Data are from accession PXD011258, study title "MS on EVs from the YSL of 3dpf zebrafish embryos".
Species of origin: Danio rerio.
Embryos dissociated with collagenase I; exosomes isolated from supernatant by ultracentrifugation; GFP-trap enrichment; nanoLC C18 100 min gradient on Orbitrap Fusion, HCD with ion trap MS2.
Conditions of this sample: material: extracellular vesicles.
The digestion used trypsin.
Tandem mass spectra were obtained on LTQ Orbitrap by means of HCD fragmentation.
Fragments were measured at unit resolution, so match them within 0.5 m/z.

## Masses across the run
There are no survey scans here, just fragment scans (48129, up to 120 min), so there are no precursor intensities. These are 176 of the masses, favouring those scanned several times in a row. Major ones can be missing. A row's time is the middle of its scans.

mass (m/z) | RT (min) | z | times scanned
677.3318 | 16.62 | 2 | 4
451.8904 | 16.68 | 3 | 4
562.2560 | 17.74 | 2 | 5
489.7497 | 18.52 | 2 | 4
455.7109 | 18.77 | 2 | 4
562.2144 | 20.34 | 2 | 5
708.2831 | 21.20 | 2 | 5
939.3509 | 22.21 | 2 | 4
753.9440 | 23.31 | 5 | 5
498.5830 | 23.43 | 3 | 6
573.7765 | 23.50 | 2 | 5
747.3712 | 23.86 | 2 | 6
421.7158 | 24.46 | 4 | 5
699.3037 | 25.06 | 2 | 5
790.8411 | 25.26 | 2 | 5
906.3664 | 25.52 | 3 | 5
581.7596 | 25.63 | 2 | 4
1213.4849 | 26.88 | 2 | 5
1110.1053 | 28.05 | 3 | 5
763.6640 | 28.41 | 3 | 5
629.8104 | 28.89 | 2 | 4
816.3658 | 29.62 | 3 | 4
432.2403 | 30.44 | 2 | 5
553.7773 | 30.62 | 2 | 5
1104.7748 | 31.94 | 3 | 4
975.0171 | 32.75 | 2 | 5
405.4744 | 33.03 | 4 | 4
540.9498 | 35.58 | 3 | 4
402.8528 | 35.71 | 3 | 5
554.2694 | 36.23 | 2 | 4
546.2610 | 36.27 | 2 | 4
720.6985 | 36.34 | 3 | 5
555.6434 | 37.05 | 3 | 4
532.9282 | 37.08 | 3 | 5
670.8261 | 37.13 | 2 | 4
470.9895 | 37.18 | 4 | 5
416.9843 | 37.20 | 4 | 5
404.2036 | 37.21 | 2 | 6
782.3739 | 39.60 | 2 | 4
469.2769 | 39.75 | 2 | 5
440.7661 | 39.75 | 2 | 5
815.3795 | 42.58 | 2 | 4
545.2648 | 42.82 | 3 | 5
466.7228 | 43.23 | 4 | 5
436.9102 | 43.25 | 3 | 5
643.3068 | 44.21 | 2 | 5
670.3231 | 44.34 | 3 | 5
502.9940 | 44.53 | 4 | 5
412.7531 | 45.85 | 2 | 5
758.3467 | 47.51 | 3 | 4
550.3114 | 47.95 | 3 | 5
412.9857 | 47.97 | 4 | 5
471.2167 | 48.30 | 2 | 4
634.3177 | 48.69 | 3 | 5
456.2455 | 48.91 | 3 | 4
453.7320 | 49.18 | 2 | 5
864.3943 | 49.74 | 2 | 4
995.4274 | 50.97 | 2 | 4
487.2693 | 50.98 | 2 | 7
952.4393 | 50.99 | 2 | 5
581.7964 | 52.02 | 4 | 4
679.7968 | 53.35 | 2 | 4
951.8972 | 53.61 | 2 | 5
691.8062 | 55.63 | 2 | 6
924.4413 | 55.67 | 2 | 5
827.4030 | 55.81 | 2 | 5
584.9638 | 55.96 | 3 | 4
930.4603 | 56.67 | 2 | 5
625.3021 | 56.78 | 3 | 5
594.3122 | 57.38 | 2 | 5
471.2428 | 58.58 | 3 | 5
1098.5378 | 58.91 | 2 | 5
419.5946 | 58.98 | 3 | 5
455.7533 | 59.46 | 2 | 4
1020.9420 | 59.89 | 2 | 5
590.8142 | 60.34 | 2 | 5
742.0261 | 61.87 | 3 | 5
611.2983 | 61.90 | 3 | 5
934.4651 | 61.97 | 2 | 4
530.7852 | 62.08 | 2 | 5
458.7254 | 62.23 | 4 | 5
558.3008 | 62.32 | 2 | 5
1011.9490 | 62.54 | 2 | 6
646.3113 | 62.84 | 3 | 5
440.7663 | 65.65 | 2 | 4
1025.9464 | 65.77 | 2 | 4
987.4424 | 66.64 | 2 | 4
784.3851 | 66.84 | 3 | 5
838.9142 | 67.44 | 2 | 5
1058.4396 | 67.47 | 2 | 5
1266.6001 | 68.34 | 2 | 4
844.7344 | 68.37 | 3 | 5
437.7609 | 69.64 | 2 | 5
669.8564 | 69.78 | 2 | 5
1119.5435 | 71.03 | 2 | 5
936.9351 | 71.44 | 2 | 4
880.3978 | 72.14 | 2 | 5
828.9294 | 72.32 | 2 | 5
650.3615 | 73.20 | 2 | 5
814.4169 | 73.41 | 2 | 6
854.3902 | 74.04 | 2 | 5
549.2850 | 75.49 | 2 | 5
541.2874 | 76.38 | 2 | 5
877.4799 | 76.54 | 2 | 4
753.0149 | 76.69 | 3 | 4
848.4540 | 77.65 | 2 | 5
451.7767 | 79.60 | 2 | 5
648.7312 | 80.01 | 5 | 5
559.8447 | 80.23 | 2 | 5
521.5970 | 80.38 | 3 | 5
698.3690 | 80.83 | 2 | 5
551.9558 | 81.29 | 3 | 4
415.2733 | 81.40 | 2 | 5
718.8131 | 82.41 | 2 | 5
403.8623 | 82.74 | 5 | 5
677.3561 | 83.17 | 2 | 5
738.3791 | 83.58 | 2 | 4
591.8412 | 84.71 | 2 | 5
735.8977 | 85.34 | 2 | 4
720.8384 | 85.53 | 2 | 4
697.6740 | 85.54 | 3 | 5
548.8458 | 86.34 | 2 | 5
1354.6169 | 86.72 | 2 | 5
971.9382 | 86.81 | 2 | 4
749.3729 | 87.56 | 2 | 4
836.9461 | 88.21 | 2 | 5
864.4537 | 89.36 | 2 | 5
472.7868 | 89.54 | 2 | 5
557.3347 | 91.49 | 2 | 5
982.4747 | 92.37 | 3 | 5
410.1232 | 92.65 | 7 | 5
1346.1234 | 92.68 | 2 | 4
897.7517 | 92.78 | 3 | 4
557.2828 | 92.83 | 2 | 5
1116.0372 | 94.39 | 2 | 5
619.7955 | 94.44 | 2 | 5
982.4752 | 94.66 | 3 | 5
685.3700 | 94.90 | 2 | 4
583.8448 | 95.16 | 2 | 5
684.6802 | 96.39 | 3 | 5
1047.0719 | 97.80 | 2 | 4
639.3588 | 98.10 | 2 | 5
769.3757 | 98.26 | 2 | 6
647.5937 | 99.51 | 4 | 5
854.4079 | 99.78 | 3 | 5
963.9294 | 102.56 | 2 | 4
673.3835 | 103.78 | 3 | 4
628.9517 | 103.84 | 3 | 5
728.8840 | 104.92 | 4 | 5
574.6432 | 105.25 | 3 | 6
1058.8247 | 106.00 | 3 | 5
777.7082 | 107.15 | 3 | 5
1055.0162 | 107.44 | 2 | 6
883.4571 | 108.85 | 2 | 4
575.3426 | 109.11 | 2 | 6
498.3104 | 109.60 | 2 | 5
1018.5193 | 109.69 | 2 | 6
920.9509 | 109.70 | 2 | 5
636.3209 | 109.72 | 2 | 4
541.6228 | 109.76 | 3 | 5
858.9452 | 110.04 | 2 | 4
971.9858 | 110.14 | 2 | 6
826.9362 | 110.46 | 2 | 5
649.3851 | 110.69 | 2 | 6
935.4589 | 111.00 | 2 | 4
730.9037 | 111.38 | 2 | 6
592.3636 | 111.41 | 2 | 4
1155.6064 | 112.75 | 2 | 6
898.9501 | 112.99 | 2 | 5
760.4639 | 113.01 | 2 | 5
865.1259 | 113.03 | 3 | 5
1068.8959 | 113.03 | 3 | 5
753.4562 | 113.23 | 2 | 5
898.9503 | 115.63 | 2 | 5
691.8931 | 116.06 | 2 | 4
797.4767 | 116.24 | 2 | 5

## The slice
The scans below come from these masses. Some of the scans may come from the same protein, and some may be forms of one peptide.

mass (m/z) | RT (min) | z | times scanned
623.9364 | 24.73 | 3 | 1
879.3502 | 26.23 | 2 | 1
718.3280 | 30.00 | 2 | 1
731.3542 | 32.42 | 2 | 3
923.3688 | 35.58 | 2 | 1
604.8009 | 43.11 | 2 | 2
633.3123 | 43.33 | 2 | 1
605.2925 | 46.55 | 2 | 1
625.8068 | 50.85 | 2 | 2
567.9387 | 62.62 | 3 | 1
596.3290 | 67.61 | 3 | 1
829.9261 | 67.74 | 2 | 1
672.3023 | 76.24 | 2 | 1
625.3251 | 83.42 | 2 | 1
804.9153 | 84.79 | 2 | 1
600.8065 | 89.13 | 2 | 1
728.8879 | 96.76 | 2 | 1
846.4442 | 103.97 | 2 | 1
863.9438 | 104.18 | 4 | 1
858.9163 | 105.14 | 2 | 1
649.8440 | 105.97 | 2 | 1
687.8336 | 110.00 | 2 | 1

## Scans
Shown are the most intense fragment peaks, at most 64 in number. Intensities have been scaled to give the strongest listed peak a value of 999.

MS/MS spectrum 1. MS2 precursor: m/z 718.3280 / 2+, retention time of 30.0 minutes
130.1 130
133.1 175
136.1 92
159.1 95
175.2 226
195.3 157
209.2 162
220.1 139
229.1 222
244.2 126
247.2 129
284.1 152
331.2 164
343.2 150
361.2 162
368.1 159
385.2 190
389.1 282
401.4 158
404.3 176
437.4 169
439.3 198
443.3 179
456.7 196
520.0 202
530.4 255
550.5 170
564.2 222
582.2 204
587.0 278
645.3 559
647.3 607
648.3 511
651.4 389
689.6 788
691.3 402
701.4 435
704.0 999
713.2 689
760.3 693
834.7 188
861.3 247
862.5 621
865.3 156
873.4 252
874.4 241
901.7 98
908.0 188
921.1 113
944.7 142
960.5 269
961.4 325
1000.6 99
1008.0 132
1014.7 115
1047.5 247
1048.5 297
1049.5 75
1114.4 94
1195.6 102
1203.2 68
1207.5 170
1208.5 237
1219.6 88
Peak identities: 175.2 -> y1 | 331.2 -> y3 | 645.3 -> y6 | 760.3 -> y7 | 873.4 -> y8 | 437.4 -> y8++ | 960.5 -> y9 | 1047.5 -> y10 | 1207.5 -> y11 | 229.1 -> b2 | 389.1 -> b3 | 361.2 -> a3
Best hit: VEC[Carbamidomethyl]SSLDGEQGVR
Match confidence: confident
From: Integrin alpha-M isoform X1 (itgam.1, A0AC58GWR6)

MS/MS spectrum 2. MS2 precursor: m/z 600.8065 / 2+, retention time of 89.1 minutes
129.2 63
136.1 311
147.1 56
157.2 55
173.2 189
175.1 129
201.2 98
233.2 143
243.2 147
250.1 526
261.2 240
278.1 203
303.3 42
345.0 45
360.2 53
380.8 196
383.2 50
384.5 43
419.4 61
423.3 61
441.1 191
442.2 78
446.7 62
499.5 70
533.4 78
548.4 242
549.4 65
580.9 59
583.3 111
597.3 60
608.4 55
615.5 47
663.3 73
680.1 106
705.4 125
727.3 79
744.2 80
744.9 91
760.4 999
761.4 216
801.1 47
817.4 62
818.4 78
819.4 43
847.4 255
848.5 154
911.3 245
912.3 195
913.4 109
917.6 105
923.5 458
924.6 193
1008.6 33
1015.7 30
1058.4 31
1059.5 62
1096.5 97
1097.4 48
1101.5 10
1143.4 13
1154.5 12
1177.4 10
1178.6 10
Peak identities: 175.1 -> y1 | 548.4 -> y4 | 663.3 -> y5 | 760.4 -> y6 | 380.8 -> y6++ | 923.5 -> y7 | 278.1 -> b2 | 441.1 -> b3 | 157.2 -> y1-H2O | 383.2 -> y3-H2O | 261.2 -> b2-NH3 | 423.3 -> b3-H2O | 1008.6 -> b8-H2O | 250.1 -> a2 | 136.1 -> immonium Y | 442.2 -> b3 M+1 | 549.4 -> y4 M+1 | 761.4 -> y6 M+1 | 924.6 -> y7 M+1
Best hit: NYYPDFIIR
Match confidence: fairly confident
From: DNA ligase 3 isoform X1 (lig3, A0AC58JJX5)

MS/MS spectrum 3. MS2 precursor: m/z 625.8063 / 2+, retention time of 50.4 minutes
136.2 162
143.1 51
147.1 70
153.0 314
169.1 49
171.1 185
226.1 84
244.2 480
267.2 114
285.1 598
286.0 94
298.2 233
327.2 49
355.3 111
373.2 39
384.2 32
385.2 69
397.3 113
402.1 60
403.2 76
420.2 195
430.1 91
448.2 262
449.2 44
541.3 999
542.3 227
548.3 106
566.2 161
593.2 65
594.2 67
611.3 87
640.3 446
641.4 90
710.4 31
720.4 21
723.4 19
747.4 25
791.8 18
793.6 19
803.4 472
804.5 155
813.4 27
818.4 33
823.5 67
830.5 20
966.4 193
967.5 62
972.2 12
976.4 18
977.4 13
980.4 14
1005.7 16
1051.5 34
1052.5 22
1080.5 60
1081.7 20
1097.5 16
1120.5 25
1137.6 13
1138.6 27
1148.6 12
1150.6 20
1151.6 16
Peak identities: 147.1 -> y1 | 244.2 -> y2 | 373.2 -> y3 | 541.3 -> y5 | 640.3 -> y6 | 803.4 -> y7 | 402.1 -> y7++ | 966.4 -> y8 | 1080.5 -> y9 | 171.1 -> b2 | 285.1 -> b3 | 448.2 -> b4 | 611.3 -> b5 | 710.4 -> b6 | 226.1 -> y2-H2O | 355.3 -> y3-H2O | 1120.5 -> y10-NH3 | 153.0 -> b2-H2O | 267.2 -> b3-H2O | 430.1 -> b4-H2O | 593.2 -> b5-H2O | 594.2 -> b5-NH3 | 143.1 -> a2 | 420.2 -> a4 | 136.2 -> immonium Y | 449.2 -> b4 M+1 | 542.3 -> y5 M+1 | 641.4 -> y6 M+1 | 804.5 -> y7 M+1 | 967.5 -> y8 M+1 | 1081.7 -> y9 M+1
Best hit: [Acetyl]-AGNYYVPAEPK
Match confidence: leaning
From: Large ribosomal subunit protein uL30 (rpl7, Q6Q417), if the peptide is right

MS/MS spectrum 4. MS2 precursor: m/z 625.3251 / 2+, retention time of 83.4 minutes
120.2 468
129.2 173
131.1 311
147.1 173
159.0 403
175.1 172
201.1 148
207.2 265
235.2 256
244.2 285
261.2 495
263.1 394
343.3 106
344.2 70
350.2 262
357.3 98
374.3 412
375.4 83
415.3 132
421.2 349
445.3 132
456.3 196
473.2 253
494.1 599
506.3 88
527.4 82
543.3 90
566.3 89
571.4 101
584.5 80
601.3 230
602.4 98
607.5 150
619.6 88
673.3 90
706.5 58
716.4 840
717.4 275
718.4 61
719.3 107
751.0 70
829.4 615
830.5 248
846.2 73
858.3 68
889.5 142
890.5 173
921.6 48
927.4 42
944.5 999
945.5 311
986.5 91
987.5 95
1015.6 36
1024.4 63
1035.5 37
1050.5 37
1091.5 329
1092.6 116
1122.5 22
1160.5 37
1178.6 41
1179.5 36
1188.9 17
Peak identities: 147.1 -> y1 | 261.2 -> y2 | 374.3 -> y3 | 473.2 -> y4 | 601.3 -> y5 | 716.4 -> y6 | 829.4 -> y7 | 415.3 -> y7++ | 944.5 -> y8 | 1091.5 -> y9 | 1178.6 -> y10 | 159.0 -> b2 | 421.2 -> b4 | 129.2 -> y1-H2O | 244.2 -> y2-NH3 | 357.3 -> y3-NH3 | 456.3 -> y4-NH3 | 927.4 -> y8-NH3 | 1160.5 -> y10-H2O | 858.3 -> b8-H2O | 131.1 -> a2 | 120.2 -> immonium F | 375.4 -> y3 M+1 | 602.4 -> y5 M+1 | 717.4 -> y6 M+1 | 830.5 -> y7 M+1 | 945.5 -> y8 M+1 | 1092.6 -> y9 M+1 | 1179.5 -> y10 M+1
Best hit: ASFDIDQVLNK
Match confidence: confident
From: Transferrin receptor protein 1 (tfr1b, A0AB32TIL0)

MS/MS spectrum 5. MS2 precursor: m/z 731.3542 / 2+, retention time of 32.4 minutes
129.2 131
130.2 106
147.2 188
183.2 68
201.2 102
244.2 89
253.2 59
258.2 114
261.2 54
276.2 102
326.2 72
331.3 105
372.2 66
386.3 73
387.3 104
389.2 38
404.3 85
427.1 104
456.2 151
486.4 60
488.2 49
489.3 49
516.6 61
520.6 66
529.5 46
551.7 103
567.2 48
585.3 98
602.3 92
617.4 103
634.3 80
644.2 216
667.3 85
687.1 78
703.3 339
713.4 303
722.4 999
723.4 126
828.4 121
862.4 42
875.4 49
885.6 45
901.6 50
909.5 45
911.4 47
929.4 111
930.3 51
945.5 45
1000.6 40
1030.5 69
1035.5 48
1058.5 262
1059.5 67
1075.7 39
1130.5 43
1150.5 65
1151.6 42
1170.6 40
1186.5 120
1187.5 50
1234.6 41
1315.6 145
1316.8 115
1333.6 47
Peak identities: 147.2 -> y1 | 703.3 -> y6 | 1186.5 -> y10 | 1333.6 -> y11 | 276.2 -> b2 | 945.5 -> b8 | 1315.6 -> b11 | 1170.6 -> b10-NH3 | 1030.5 -> a9 | 258.2 -> b2-H2O or y2-NH3 | 387.3 -> b3-NH3 or y3-NH3 | 404.3 -> b3 or y3 | 1058.5 -> y9 or b9 | 722.4 -> prec-H2O++ | 1316.8 -> b11 M+1
Best hit: KM[Oxidation]QQNIADLEQQ
Match confidence: confident
From: Myosin-9 isoform X1 (myh9b, A0AC58J082)

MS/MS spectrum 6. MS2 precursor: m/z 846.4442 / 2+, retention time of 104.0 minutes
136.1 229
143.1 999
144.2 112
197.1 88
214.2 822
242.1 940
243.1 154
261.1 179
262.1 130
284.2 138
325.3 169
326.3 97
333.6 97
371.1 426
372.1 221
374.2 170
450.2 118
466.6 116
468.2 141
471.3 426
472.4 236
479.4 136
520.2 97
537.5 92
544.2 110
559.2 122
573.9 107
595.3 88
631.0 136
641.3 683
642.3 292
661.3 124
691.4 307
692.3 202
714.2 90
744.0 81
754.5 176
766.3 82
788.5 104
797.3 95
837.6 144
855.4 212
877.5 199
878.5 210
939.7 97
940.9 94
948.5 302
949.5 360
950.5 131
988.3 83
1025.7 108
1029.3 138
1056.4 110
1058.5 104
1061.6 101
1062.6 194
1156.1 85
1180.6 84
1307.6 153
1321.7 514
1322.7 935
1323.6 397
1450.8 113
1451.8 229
Peak identities: 374.2 -> y3 | 471.3 -> y4 | 691.4 -> y6 | 877.5 -> y7 | 948.5 -> y8 | 1061.6 -> y9 | 1321.7 -> y11 | 661.3 -> y11++ | 1450.8 -> y12 | 242.1 -> b2 | 371.1 -> b3 | 468.2 -> b4 | 1058.5 -> b9 | 450.2 -> b4-H2O | 797.3 -> b7-H2O | 143.1 -> a1 | 214.2 -> a2 | 837.6 -> prec-H2O++ | 136.1 -> immonium Y
Best hit: [Carbamidomethyl]-IAEPYIAWGYPNLK
Match confidence: leaning
From: Large ribosomal subunit protein uL30 (rpl7, Q6Q417), if the peptide is right

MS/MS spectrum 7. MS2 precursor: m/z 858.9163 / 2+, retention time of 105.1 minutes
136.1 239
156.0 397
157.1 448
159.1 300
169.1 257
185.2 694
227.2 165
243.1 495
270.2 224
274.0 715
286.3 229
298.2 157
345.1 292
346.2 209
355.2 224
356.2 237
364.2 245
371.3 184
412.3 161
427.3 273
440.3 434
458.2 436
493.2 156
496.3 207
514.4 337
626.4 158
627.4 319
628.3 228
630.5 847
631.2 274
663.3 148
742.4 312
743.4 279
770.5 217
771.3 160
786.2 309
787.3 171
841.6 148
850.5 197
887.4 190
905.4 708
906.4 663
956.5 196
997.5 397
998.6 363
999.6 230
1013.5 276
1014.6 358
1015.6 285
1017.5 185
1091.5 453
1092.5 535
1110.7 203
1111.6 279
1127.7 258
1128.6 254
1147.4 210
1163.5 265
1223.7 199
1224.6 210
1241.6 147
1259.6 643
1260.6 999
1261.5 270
Peak identities: 156.0 -> y1 | 243.1 -> y2 | 356.2 -> y3 | 427.3 -> y4 | 514.4 -> y5 | 627.4 -> y6 | 742.4 -> y7 | 905.4 -> y8 | 1091.5 -> y9 | 1259.6 -> y11 | 630.5 -> y11++ | 185.2 -> b2 | 286.3 -> b3 | 458.2 -> b5 | 626.4 -> b7 | 496.3 -> y5-H2O | 887.4 -> y8-H2O | 1241.6 -> y11-H2O | 440.3 -> b5-H2O | 157.1 -> a2 | 136.1 -> immonium Y | 159.1 -> immonium W
Best hit: LATGDPAWYDLSALSH
Match confidence: confident
From: Lipase maturation factor (lmf2b, F1Q4Q4)

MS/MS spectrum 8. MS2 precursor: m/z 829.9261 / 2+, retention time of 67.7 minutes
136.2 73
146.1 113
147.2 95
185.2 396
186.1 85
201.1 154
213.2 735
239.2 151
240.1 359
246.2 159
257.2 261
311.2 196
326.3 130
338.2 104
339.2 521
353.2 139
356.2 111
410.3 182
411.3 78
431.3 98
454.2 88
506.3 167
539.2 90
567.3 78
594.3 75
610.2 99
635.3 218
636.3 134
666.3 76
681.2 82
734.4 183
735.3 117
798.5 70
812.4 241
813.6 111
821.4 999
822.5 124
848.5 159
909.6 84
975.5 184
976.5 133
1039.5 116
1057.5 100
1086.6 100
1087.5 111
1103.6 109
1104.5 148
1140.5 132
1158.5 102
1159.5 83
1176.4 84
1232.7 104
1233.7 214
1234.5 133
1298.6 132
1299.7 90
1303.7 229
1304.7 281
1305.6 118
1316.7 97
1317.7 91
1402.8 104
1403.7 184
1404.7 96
Peak identities: 147.2 -> y1 | 246.2 -> y2 | 506.3 -> y4 | 635.3 -> y5 | 734.4 -> y6 | 975.5 -> y8 | 1103.6 -> y9 | 1232.7 -> y10 | 1303.7 -> y11 | 1402.8 -> y12 | 257.2 -> b2 | 356.2 -> b3 | 812.4 -> b7 | 1086.6 -> y9-NH3 | 239.2 -> b2-H2O | 240.1 -> b2-NH3 | 338.2 -> b3-H2O | 339.2 -> b3-NH3 | 410.3 -> b4-NH3 | 539.2 -> b5-NH3 | 666.3 -> b6-H2O | 813.6 -> b7 M+1 | 976.5 -> y8 M+1
Best hit: QQVAEQQLVEMEVK
Match confidence: confident
From: Myosin-9 isoform X1 (myh9b, A0AC58J082)

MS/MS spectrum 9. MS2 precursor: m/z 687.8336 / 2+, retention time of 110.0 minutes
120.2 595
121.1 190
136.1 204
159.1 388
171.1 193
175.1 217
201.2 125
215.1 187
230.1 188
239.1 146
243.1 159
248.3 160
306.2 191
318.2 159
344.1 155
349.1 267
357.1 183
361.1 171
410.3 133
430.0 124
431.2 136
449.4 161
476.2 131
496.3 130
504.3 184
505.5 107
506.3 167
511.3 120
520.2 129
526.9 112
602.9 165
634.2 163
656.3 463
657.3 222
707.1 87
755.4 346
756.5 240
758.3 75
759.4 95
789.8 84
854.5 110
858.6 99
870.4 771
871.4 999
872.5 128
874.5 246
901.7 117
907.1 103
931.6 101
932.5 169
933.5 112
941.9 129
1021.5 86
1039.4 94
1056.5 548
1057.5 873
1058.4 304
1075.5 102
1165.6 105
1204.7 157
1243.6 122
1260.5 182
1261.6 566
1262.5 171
Peak identities: 248.3 -> y2 | 349.1 -> y3 | 496.3 -> y4 | 656.3 -> y5 | 755.4 -> y6 | 870.4 -> y7 | 1056.5 -> y8 | 1260.5 -> y10 | 171.1 -> b2 | 318.2 -> b3 | 504.3 -> b4 | 230.1 -> y2-H2O | 1039.4 -> y8-NH3 | 1243.6 -> y10-NH3 | 476.2 -> a4 | 120.2 -> immonium F | 159.1 -> immonium W | 657.3 -> y5 M+1
Best hit: LGFWDVC[Carbamidomethyl]FTTK with an M+1 precursor
Match confidence: confident
From: Sperm acrosome-associated 4-like (spaca4l, A0A2R8RYF0)

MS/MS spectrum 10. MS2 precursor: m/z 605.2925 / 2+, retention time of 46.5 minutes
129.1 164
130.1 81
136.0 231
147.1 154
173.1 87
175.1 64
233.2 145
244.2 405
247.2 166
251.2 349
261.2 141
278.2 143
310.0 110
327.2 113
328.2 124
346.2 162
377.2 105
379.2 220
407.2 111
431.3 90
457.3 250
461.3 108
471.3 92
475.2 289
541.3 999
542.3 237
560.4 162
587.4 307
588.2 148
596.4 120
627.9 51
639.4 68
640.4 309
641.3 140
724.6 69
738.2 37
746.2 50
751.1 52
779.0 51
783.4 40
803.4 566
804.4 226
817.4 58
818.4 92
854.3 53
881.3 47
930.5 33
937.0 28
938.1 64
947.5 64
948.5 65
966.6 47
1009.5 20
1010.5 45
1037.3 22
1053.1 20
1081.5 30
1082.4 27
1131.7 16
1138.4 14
Peak identities: 147.1 -> y1 | 244.2 -> y2 | 541.3 -> y5 | 640.4 -> y6 | 803.4 -> y7 | 966.6 -> y8 | 1081.5 -> y9 | 407.2 -> b4 | 379.2 -> a4 | 129.1 -> b2 or y1-H2O | 596.4 -> prec-H2O++ | 136.0 -> immonium Y | 542.3 -> y5 M+1 | 641.3 -> y6 M+1 | 804.4 -> y7 M+1
Best hit: AGN[Deamidated]YYVPAEPK
Match confidence: confident
From: Large ribosomal subunit protein uL30 (rpl7, Q6Q417)

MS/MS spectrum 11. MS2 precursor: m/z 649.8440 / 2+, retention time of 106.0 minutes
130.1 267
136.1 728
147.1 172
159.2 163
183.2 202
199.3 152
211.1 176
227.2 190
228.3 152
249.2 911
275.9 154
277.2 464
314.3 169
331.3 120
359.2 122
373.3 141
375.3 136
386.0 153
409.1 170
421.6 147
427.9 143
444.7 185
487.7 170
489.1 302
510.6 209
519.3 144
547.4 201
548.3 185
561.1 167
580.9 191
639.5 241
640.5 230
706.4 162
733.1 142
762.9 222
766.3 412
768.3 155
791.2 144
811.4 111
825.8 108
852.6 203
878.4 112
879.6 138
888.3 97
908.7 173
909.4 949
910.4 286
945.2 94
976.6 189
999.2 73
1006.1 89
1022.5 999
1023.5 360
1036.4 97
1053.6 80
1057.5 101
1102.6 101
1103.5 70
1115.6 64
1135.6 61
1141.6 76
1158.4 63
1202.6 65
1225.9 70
Peak identities: 147.1 -> y1 | 359.2 -> y3 | 519.3 -> y4 | 852.6 -> y7 | 909.4 -> y8 | 1022.5 -> y9 | 1135.6 -> y10 | 277.2 -> b2 | 1053.6 -> b9 | 130.1 -> y1-NH3 | 249.2 -> a2 | 910.4 -> y8 M+1 | 1023.5 -> y9 M+1
Best hit: YLLGGFEC[Carbamidomethyl]LVK
Match confidence: confident
From: Eukaryotic translation initiation factor 5 (eif5, Q7ZWA9)

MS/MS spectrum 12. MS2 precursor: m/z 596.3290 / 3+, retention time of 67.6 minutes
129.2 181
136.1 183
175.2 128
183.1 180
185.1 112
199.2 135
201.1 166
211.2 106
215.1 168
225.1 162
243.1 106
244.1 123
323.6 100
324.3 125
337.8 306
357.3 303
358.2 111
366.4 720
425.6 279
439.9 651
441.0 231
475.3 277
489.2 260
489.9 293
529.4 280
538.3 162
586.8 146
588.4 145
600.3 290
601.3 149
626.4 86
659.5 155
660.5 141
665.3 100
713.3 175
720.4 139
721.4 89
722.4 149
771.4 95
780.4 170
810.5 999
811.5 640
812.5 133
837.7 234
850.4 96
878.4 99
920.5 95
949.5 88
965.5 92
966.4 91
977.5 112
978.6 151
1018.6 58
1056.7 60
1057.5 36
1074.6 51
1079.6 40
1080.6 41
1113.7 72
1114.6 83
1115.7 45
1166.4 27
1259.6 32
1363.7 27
Peak identities: 175.2 -> y1 | 600.3 -> y6 | 357.3 -> y7++ | 810.5 -> y8 | 1056.7 -> y10 | 1113.7 -> y11 | 1363.7 -> y13 | 225.1 -> b2 | 337.8 -> b6++ | 366.4 -> b7++ | 878.4 -> b8 | 439.9 -> b8++ | 977.5 -> b9 | 489.2 -> b9++ | 1074.6 -> b10 | 713.3 -> b7-H2O or y7 | 601.3 -> y6 M+1 | 811.5 -> y8 M+1 | 1057.5 -> y10 M+1
Best hit: HSAQLHGFVPIAPVGTR
Match confidence: confident
From: Protein ABHD14A (abhd14a, Q1LV46)

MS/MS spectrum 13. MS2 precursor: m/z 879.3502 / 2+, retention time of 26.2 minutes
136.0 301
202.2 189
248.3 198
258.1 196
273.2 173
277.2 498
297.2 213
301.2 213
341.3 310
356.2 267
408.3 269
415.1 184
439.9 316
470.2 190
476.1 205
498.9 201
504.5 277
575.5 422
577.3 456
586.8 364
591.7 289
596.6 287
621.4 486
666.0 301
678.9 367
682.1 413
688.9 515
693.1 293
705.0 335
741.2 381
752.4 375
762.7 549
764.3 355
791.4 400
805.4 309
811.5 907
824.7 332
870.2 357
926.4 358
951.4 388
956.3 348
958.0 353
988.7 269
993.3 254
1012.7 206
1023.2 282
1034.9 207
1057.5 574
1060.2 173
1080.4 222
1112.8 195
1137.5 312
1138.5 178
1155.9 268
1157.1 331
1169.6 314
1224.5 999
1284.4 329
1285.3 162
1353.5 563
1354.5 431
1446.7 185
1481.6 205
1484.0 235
Peak identities: 993.3 -> y8 | 1080.4 -> y9 | 1137.5 -> y10 | 1224.5 -> y11 | 1353.5 -> y12 | 1481.6 -> y13 | 741.2 -> y13++ | 277.2 -> b2 | 621.4 -> b5 | 870.2 -> prec-H2O++ | 1138.5 -> y10 M+1 | 1354.5 -> y12 M+1
Best hit: M[Oxidation]EQESGSLEC[Carbamidomethyl]AEESR
Match confidence: confident
From: Myosin-9 isoform X1 (myh9b, A0AC58J082)

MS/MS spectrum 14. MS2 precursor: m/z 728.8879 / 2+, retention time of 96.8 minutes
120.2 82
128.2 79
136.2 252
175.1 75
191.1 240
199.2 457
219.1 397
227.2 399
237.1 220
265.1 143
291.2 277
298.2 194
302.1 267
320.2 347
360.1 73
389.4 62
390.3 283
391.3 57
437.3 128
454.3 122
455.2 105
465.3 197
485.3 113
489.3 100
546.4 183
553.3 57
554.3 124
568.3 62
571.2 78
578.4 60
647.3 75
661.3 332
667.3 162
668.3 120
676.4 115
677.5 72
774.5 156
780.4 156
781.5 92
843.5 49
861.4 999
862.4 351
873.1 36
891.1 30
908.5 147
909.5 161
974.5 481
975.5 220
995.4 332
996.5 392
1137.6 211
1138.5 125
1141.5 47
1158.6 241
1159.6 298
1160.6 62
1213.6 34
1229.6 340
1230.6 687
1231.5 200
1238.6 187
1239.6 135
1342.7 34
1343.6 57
Peak identities: 291.2 -> y3 | 390.3 -> y4 | 489.3 -> y5 | 546.4 -> y6 | 661.3 -> y7 | 774.5 -> y8 | 861.4 -> y9 | 974.5 -> y10 | 1137.6 -> y11 | 1238.6 -> y12 | 219.1 -> b2 | 320.2 -> b3 | 843.5 -> y9-H2O | 302.1 -> b3-H2O | 465.3 -> b4-H2O | 578.4 -> b5-H2O | 191.1 -> a2 | 568.3 -> a5 | 120.2 -> immonium F | 136.2 -> immonium Y | 391.3 -> y4 M+1 | 862.4 -> y9 M+1 | 975.5 -> y10 M+1 | 1138.5 -> y11 M+1 | 1239.6 -> y12 M+1
Best hit: AFTYISLDGVVSGK
Match confidence: confident
From: Transferrin receptor protein 1 (tfr1b, A0AB32TIL0)

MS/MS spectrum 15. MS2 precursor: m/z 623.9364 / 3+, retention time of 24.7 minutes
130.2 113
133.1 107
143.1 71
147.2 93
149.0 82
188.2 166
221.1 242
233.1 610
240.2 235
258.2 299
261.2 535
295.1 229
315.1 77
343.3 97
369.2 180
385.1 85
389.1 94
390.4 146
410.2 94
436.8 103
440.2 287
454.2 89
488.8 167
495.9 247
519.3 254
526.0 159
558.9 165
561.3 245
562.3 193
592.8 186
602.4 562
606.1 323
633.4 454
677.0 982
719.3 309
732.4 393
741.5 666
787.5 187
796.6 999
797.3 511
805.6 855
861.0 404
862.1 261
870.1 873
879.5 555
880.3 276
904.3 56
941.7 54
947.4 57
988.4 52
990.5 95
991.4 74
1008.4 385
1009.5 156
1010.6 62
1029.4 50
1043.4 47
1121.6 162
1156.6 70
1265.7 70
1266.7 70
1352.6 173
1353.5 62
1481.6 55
Peak identities: 147.2 -> y1 | 390.4 -> y3 | 519.3 -> y4 | 719.3 -> y6 | 879.5 -> y7 | 440.2 -> y7++ | 1008.4 -> y8 | 1121.6 -> y9 | 561.3 -> y9++ | 1265.7 -> y11 | 633.4 -> y11++ | 1352.6 -> y12 | 677.0 -> y12++ | 1481.6 -> y13 | 741.5 -> y13++ | 805.6 -> y14++ | 870.1 -> y15++ | 261.2 -> b2 | 389.1 -> b3 | 130.2 -> y1-NH3 | 861.0 -> y15-H2O++ | 233.1 -> a2 | 495.9 -> y8-H2O++ or b9++ | 880.3 -> y7 M+1 | 1009.5 -> y8 M+1 | 1353.5 -> y12 M+1
Best hit: MEQESGSLEC[Carbamidomethyl]AEESRK
Match confidence: confident
From: Myosin-9 isoform X1 (myh9b, A0AC58J082)

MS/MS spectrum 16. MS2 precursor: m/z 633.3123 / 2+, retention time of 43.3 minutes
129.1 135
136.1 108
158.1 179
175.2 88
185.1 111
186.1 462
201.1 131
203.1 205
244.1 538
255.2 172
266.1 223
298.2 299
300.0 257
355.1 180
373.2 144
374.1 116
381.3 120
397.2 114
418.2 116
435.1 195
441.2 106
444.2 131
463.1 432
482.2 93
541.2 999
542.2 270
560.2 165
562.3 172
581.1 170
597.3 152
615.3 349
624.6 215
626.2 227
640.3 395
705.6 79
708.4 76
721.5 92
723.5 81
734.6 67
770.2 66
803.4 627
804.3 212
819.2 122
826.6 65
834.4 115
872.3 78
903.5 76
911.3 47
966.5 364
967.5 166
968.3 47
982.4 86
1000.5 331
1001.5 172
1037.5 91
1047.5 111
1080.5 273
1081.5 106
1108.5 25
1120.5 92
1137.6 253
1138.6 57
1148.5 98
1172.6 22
Compared with scan 10, the neutral mass is about 56.04 Da heavier. Shared peaks include scan 10's y2, y5, y6, y7 and y8. Shifted by that mass: scan 10's b4 to 463.1, y9 to 1137.6 (y10 here).
Peak identities: 244.1 -> y2 | 373.2 -> y3 | 444.2 -> y4 | 541.2 -> y5 | 640.3 -> y6 | 803.4 -> y7 | 966.5 -> y8 | 1080.5 -> y9 | 1137.6 -> y10 | 129.1 -> b1 | 186.1 -> b2 | 300.0 -> b3 | 463.1 -> b4 | 626.2 -> b5 | 1120.5 -> y10-NH3 | 708.4 -> b6-NH3 | 158.1 -> a2 | 136.1 -> immonium Y | 542.2 -> y5 M+1 | 967.5 -> y8 M+1 | 1081.5 -> y9 M+1 | 1138.6 -> y10 M+1
Best hit: [Carbamidomethyl]-AGNYYVPAEPK
Match confidence: fairly confident
From: Large ribosomal subunit protein uL30 (rpl7, Q6Q417)

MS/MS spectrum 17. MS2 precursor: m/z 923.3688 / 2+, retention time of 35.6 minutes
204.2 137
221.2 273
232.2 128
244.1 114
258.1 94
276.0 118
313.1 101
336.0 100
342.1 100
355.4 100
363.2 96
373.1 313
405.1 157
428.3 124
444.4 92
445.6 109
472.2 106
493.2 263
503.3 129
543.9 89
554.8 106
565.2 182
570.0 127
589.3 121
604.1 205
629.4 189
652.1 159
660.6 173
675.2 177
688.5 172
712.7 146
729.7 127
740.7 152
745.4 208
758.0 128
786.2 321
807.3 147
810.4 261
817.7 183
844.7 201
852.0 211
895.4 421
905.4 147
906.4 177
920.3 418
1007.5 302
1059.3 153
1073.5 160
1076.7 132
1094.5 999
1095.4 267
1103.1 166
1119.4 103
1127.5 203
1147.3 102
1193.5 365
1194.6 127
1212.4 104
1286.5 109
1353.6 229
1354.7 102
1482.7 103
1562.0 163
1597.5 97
Peak identities: 276.0 -> y2 | 373.1 -> y3 | 444.4 -> y4 | 604.1 -> y5 | 920.3 -> y9 | 1007.5 -> y10 | 1094.5 -> y11 | 1193.5 -> y12 | 1353.6 -> y13 | 1482.7 -> y14 | 1597.5 -> y15 | 493.2 -> b4 | 1127.5 -> b11 | 258.1 -> y2-H2O | 221.2 -> a2 | 336.0 -> a3 | 1095.4 -> y11 M+1 | 1194.6 -> y12 M+1 | 1354.7 -> y13 M+1
Best hit: TFDEC[Carbamidomethyl]VSSGGSDC[Carbamidomethyl]APEK
Match confidence: confident
From: Heparan sulfate 2-O-sulfotransferase 1 (hs2st1b, F1QLG4)

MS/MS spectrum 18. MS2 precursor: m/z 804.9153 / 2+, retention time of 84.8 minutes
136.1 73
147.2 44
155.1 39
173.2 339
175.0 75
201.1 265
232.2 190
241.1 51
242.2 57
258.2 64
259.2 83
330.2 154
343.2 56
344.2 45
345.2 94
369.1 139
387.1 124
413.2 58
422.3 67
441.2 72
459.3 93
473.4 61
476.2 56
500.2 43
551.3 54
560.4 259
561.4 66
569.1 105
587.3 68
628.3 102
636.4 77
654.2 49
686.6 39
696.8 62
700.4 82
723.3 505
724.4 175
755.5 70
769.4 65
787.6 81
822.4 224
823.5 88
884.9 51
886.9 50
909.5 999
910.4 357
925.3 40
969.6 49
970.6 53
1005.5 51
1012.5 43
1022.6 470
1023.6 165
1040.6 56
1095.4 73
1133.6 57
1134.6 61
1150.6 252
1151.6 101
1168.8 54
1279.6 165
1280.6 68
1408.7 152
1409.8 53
Peak identities: 175.0 -> y1 | 232.2 -> y2 | 345.2 -> y3 | 473.4 -> y4 | 560.4 -> y5 | 723.3 -> y6 | 822.4 -> y7 | 909.5 -> y8 | 1022.6 -> y9 | 1150.6 -> y10 | 1279.6 -> y11 | 1408.7 -> y12 | 201.1 -> b2 | 330.2 -> b3 | 459.3 -> b4 | 587.3 -> b5 | 700.4 -> b6 | 787.6 -> b7 | 1005.5 -> y9-NH3 | 1133.6 -> y10-NH3 | 441.2 -> b4-H2O | 569.1 -> b5-H2O | 769.4 -> b7-H2O | 173.2 -> a2 | 136.1 -> immonium Y | 561.4 -> y5 M+1 | 724.4 -> y6 M+1 | 823.5 -> y7 M+1 | 910.4 -> y8 M+1 | 1023.6 -> y9 M+1 | 1151.6 -> y10 M+1 | 1280.6 -> y11 M+1 | 1409.8 -> y12 M+1
Best hit: SIEEQLSVYSQIGR
Match confidence: confident
From: Transferrin receptor protein 1 (tfr1b, A0AB32TIL0)

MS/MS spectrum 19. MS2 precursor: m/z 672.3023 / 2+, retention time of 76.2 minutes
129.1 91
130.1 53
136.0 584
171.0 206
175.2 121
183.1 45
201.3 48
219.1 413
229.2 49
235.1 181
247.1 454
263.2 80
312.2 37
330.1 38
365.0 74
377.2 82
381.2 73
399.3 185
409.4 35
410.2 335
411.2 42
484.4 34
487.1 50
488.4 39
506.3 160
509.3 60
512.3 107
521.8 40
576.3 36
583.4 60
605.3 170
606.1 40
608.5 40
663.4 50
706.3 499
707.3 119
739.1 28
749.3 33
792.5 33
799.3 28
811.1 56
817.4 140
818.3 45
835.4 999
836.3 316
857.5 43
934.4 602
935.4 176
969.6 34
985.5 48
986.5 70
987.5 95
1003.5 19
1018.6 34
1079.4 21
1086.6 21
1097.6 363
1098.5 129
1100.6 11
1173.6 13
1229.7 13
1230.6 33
Peak identities: 175.2 -> y1 | 377.2 -> y3 | 506.3 -> y4 | 605.3 -> y5 | 706.3 -> y6 | 835.4 -> y7 | 934.4 -> y8 | 1097.6 -> y9 | 247.1 -> b2 | 410.2 -> b3 | 509.3 -> b4 | 817.4 -> y7-H2O | 1079.4 -> y9-H2O | 229.2 -> b2-H2O | 219.1 -> a2 | 663.4 -> prec-H2O++ | 136.0 -> immonium Y | 411.2 -> b3 M+1 | 606.1 -> y5 M+1 | 707.3 -> y6 M+1 | 836.3 -> y7 M+1 | 935.4 -> y8 M+1 | 1098.5 -> y9 M+1
Best hit: DMYVETVEAMR
Match confidence: confident
From: Myosin-9 isoform X1 (myh9b, A0AC58J082)

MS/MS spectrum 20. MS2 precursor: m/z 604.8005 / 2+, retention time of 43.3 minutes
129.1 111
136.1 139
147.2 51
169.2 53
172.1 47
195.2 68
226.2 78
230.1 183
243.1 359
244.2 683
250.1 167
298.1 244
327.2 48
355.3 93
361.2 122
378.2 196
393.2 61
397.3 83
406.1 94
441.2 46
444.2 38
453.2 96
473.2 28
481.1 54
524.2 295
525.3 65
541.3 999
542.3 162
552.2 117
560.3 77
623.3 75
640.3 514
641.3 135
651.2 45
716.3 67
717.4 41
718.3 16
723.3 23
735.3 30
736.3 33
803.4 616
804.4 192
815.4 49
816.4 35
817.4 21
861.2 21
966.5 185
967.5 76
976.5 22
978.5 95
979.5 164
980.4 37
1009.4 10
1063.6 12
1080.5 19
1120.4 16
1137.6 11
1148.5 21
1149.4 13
Against scan 16, the neutral mass is about 57.02 Da lighter. Shared peaks include scan 16's y2, y4, y5, y6, y7, y8 and y9. Shifted by that mass: scan 16's b3 to 243.1, b4 to 406.1.
Peak identities: 147.2 -> y1 | 244.2 -> y2 | 444.2 -> y4 | 541.3 -> y5 | 640.3 -> y6 | 803.4 -> y7 | 966.5 -> y8 | 1080.5 -> y9 | 243.1 -> b3 | 406.1 -> b4 | 355.3 -> y3-H2O | 524.2 -> y5-NH3 | 623.3 -> y6-NH3 | 393.2 -> y7-H2O++ | 560.3 -> y10-H2O++ | 552.2 -> b5-NH3 | 651.2 -> b6-NH3 | 378.2 -> a4 | 129.1 -> b2 or y1-H2O | 136.1 -> immonium Y | 525.3 -> y5-NH3 M+1 | 542.3 -> y5 M+1 | 641.3 -> y6 M+1 | 804.4 -> y7 M+1 | 967.5 -> y8 M+1
Best hit: AGNYYVPAEPK
Match confidence: confident
From: Large ribosomal subunit protein uL30 (rpl7, Q6Q417)

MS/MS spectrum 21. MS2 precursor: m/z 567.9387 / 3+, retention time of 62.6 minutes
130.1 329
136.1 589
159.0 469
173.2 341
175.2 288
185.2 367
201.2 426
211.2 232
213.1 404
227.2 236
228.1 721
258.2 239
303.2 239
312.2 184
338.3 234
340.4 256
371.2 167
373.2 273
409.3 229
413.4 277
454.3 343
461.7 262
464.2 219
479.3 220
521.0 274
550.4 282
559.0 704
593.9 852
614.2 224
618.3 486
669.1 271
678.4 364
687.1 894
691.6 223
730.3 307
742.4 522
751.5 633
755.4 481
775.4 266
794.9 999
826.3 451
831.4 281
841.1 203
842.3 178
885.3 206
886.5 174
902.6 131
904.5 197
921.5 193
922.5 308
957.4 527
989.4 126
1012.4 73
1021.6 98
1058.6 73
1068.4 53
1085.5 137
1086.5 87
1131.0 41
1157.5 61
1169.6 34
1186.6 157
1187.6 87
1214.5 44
Peak identities: 175.2 -> y1 | 303.2 -> y2 | 618.3 -> y5 | 755.4 -> y6 | 826.3 -> y7 | 957.4 -> y8 | 479.3 -> y8++ | 1085.5 -> y9 | 1186.6 -> y10 | 593.9 -> y10++ | 687.1 -> y11++ | 751.5 -> y12++ | 794.9 -> y13++ | 201.2 -> b2 | 1068.4 -> y9-NH3 | 1169.6 -> y10-NH3 | 312.2 -> b3-H2O | 173.2 -> a2 | 159.0 -> immonium W | 1086.5 -> y9 M+1 | 1187.6 -> y10 M+1
Best hit: LSEWTQMAHSVEQR
Match confidence: confident
From: G protein-coupled receptor 177 (wls, Q7T357)

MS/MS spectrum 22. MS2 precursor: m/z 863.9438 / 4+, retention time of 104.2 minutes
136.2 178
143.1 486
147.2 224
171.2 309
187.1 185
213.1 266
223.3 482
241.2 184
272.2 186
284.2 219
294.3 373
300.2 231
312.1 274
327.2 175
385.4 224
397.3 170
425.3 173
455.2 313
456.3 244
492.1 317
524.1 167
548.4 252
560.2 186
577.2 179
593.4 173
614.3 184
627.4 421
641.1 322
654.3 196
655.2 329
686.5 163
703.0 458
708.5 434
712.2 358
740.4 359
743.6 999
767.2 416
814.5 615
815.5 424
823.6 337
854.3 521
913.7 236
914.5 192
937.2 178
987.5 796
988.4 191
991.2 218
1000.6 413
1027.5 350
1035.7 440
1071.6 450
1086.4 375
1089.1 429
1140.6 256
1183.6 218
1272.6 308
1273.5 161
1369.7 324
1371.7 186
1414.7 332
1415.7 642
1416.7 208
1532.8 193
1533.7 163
Peak identities: 147.2 -> y1 | 284.2 -> y2 | 627.4 -> y6 | 740.4 -> y7 | 854.3 -> y8 | 1183.6 -> y11 | 1369.7 -> y13 | 1532.8 -> y14 | 823.6 -> y15++ | 987.5 -> y18++ | 1035.7 -> y19++ | 1086.4 -> y20++ | 1414.7 -> y25++ | 171.2 -> b2 | 272.2 -> b3 | 577.2 -> b10++ | 143.1 -> a2 | 767.2 -> y21+++ or y14++ | 136.2 -> immonium Y | 1533.7 -> y14 M+1
Best hit: GITPQQYHDIQTPTLIIYGELDTNLGAQSHK with an M+1 precursor
Match confidence: confident
From: Protein ABHD14A (abhd14a, Q1LV46)

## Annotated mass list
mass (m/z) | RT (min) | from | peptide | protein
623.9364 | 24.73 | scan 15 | MEQESGSLEC[Carbamidomethyl]AEESRK | myh9b
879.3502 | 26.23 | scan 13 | M[Oxidation]EQESGSLEC[Carbamidomethyl]AEESR | myh9b
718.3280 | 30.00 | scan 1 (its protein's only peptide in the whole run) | VEC[Carbamidomethyl]SSLDGEQGVR | itgam.1 (rests on one peptide)
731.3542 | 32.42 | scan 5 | KM[Oxidation]QQNIADLEQQ | myh9b
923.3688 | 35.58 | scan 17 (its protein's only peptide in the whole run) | TFDEC[Carbamidomethyl]VSSGGSDC[Carbamidomethyl]APEK | hs2st1b (rests on one peptide)
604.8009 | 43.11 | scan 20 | AGNYYVPAEPK | rpl7
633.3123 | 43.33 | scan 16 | [Carbamidomethyl]-AGNYYVPAEPK | rpl7
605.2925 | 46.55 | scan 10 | AGN[Deamidated]YYVPAEPK | rpl7
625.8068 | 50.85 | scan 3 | [Acetyl]-AGNYYVPAEPK (uncertain) | rpl7, if the peptide is right
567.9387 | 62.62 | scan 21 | LSEWTQMAHSVEQR | wls
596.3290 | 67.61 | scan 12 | HSAQLHGFVPIAPVGTR | abhd14a
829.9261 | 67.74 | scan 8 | QQVAEQQLVEMEVK | myh9b
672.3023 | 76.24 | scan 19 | DMYVETVEAMR | myh9b
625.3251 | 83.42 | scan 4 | ASFDIDQVLNK | tfr1b
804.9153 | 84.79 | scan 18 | SIEEQLSVYSQIGR | tfr1b
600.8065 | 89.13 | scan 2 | NYYPDFIIR | lig3
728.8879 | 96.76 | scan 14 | AFTYISLDGVVSGK | tfr1b
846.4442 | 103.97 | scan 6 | [Carbamidomethyl]-IAEPYIAWGYPNLK (uncertain) | rpl7, if the peptide is right
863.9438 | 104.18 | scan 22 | GITPQQYHDIQTPTLIIYGELDTNLGAQSHK with an M+1 precursor | abhd14a
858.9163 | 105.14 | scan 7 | LATGDPAWYDLSALSH | lmf2b
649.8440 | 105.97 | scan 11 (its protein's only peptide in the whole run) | YLLGGFEC[Carbamidomethyl]LVK | eif5 (rests on one peptide)
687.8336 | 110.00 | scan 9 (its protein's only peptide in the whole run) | LGFWDVC[Carbamidomethyl]FTTK with an M+1 precursor | spaca4l (rests on one peptide)

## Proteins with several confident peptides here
- Scans 4, 14 and 18: 3 peptides of Transferrin receptor protein 1 (tfr1b, A0AB32TIL0). These scans cover residues 152-165, 483-496 and 735-745 of its 771 residues.
- Scans 5, 8, 13, 15 and 19: 5 peptides of Myosin-9 isoform X1 (myh9b, A0AC58J082). These scans cover residues 322-332, 864-877, 943-954 and 1376-1391 of its 1960 residues.
- Scans 12 and 22: 2 peptides of Protein ABHD14A (abhd14a, Q1LV46). These scans cover residues 183-230 of its 270 residues.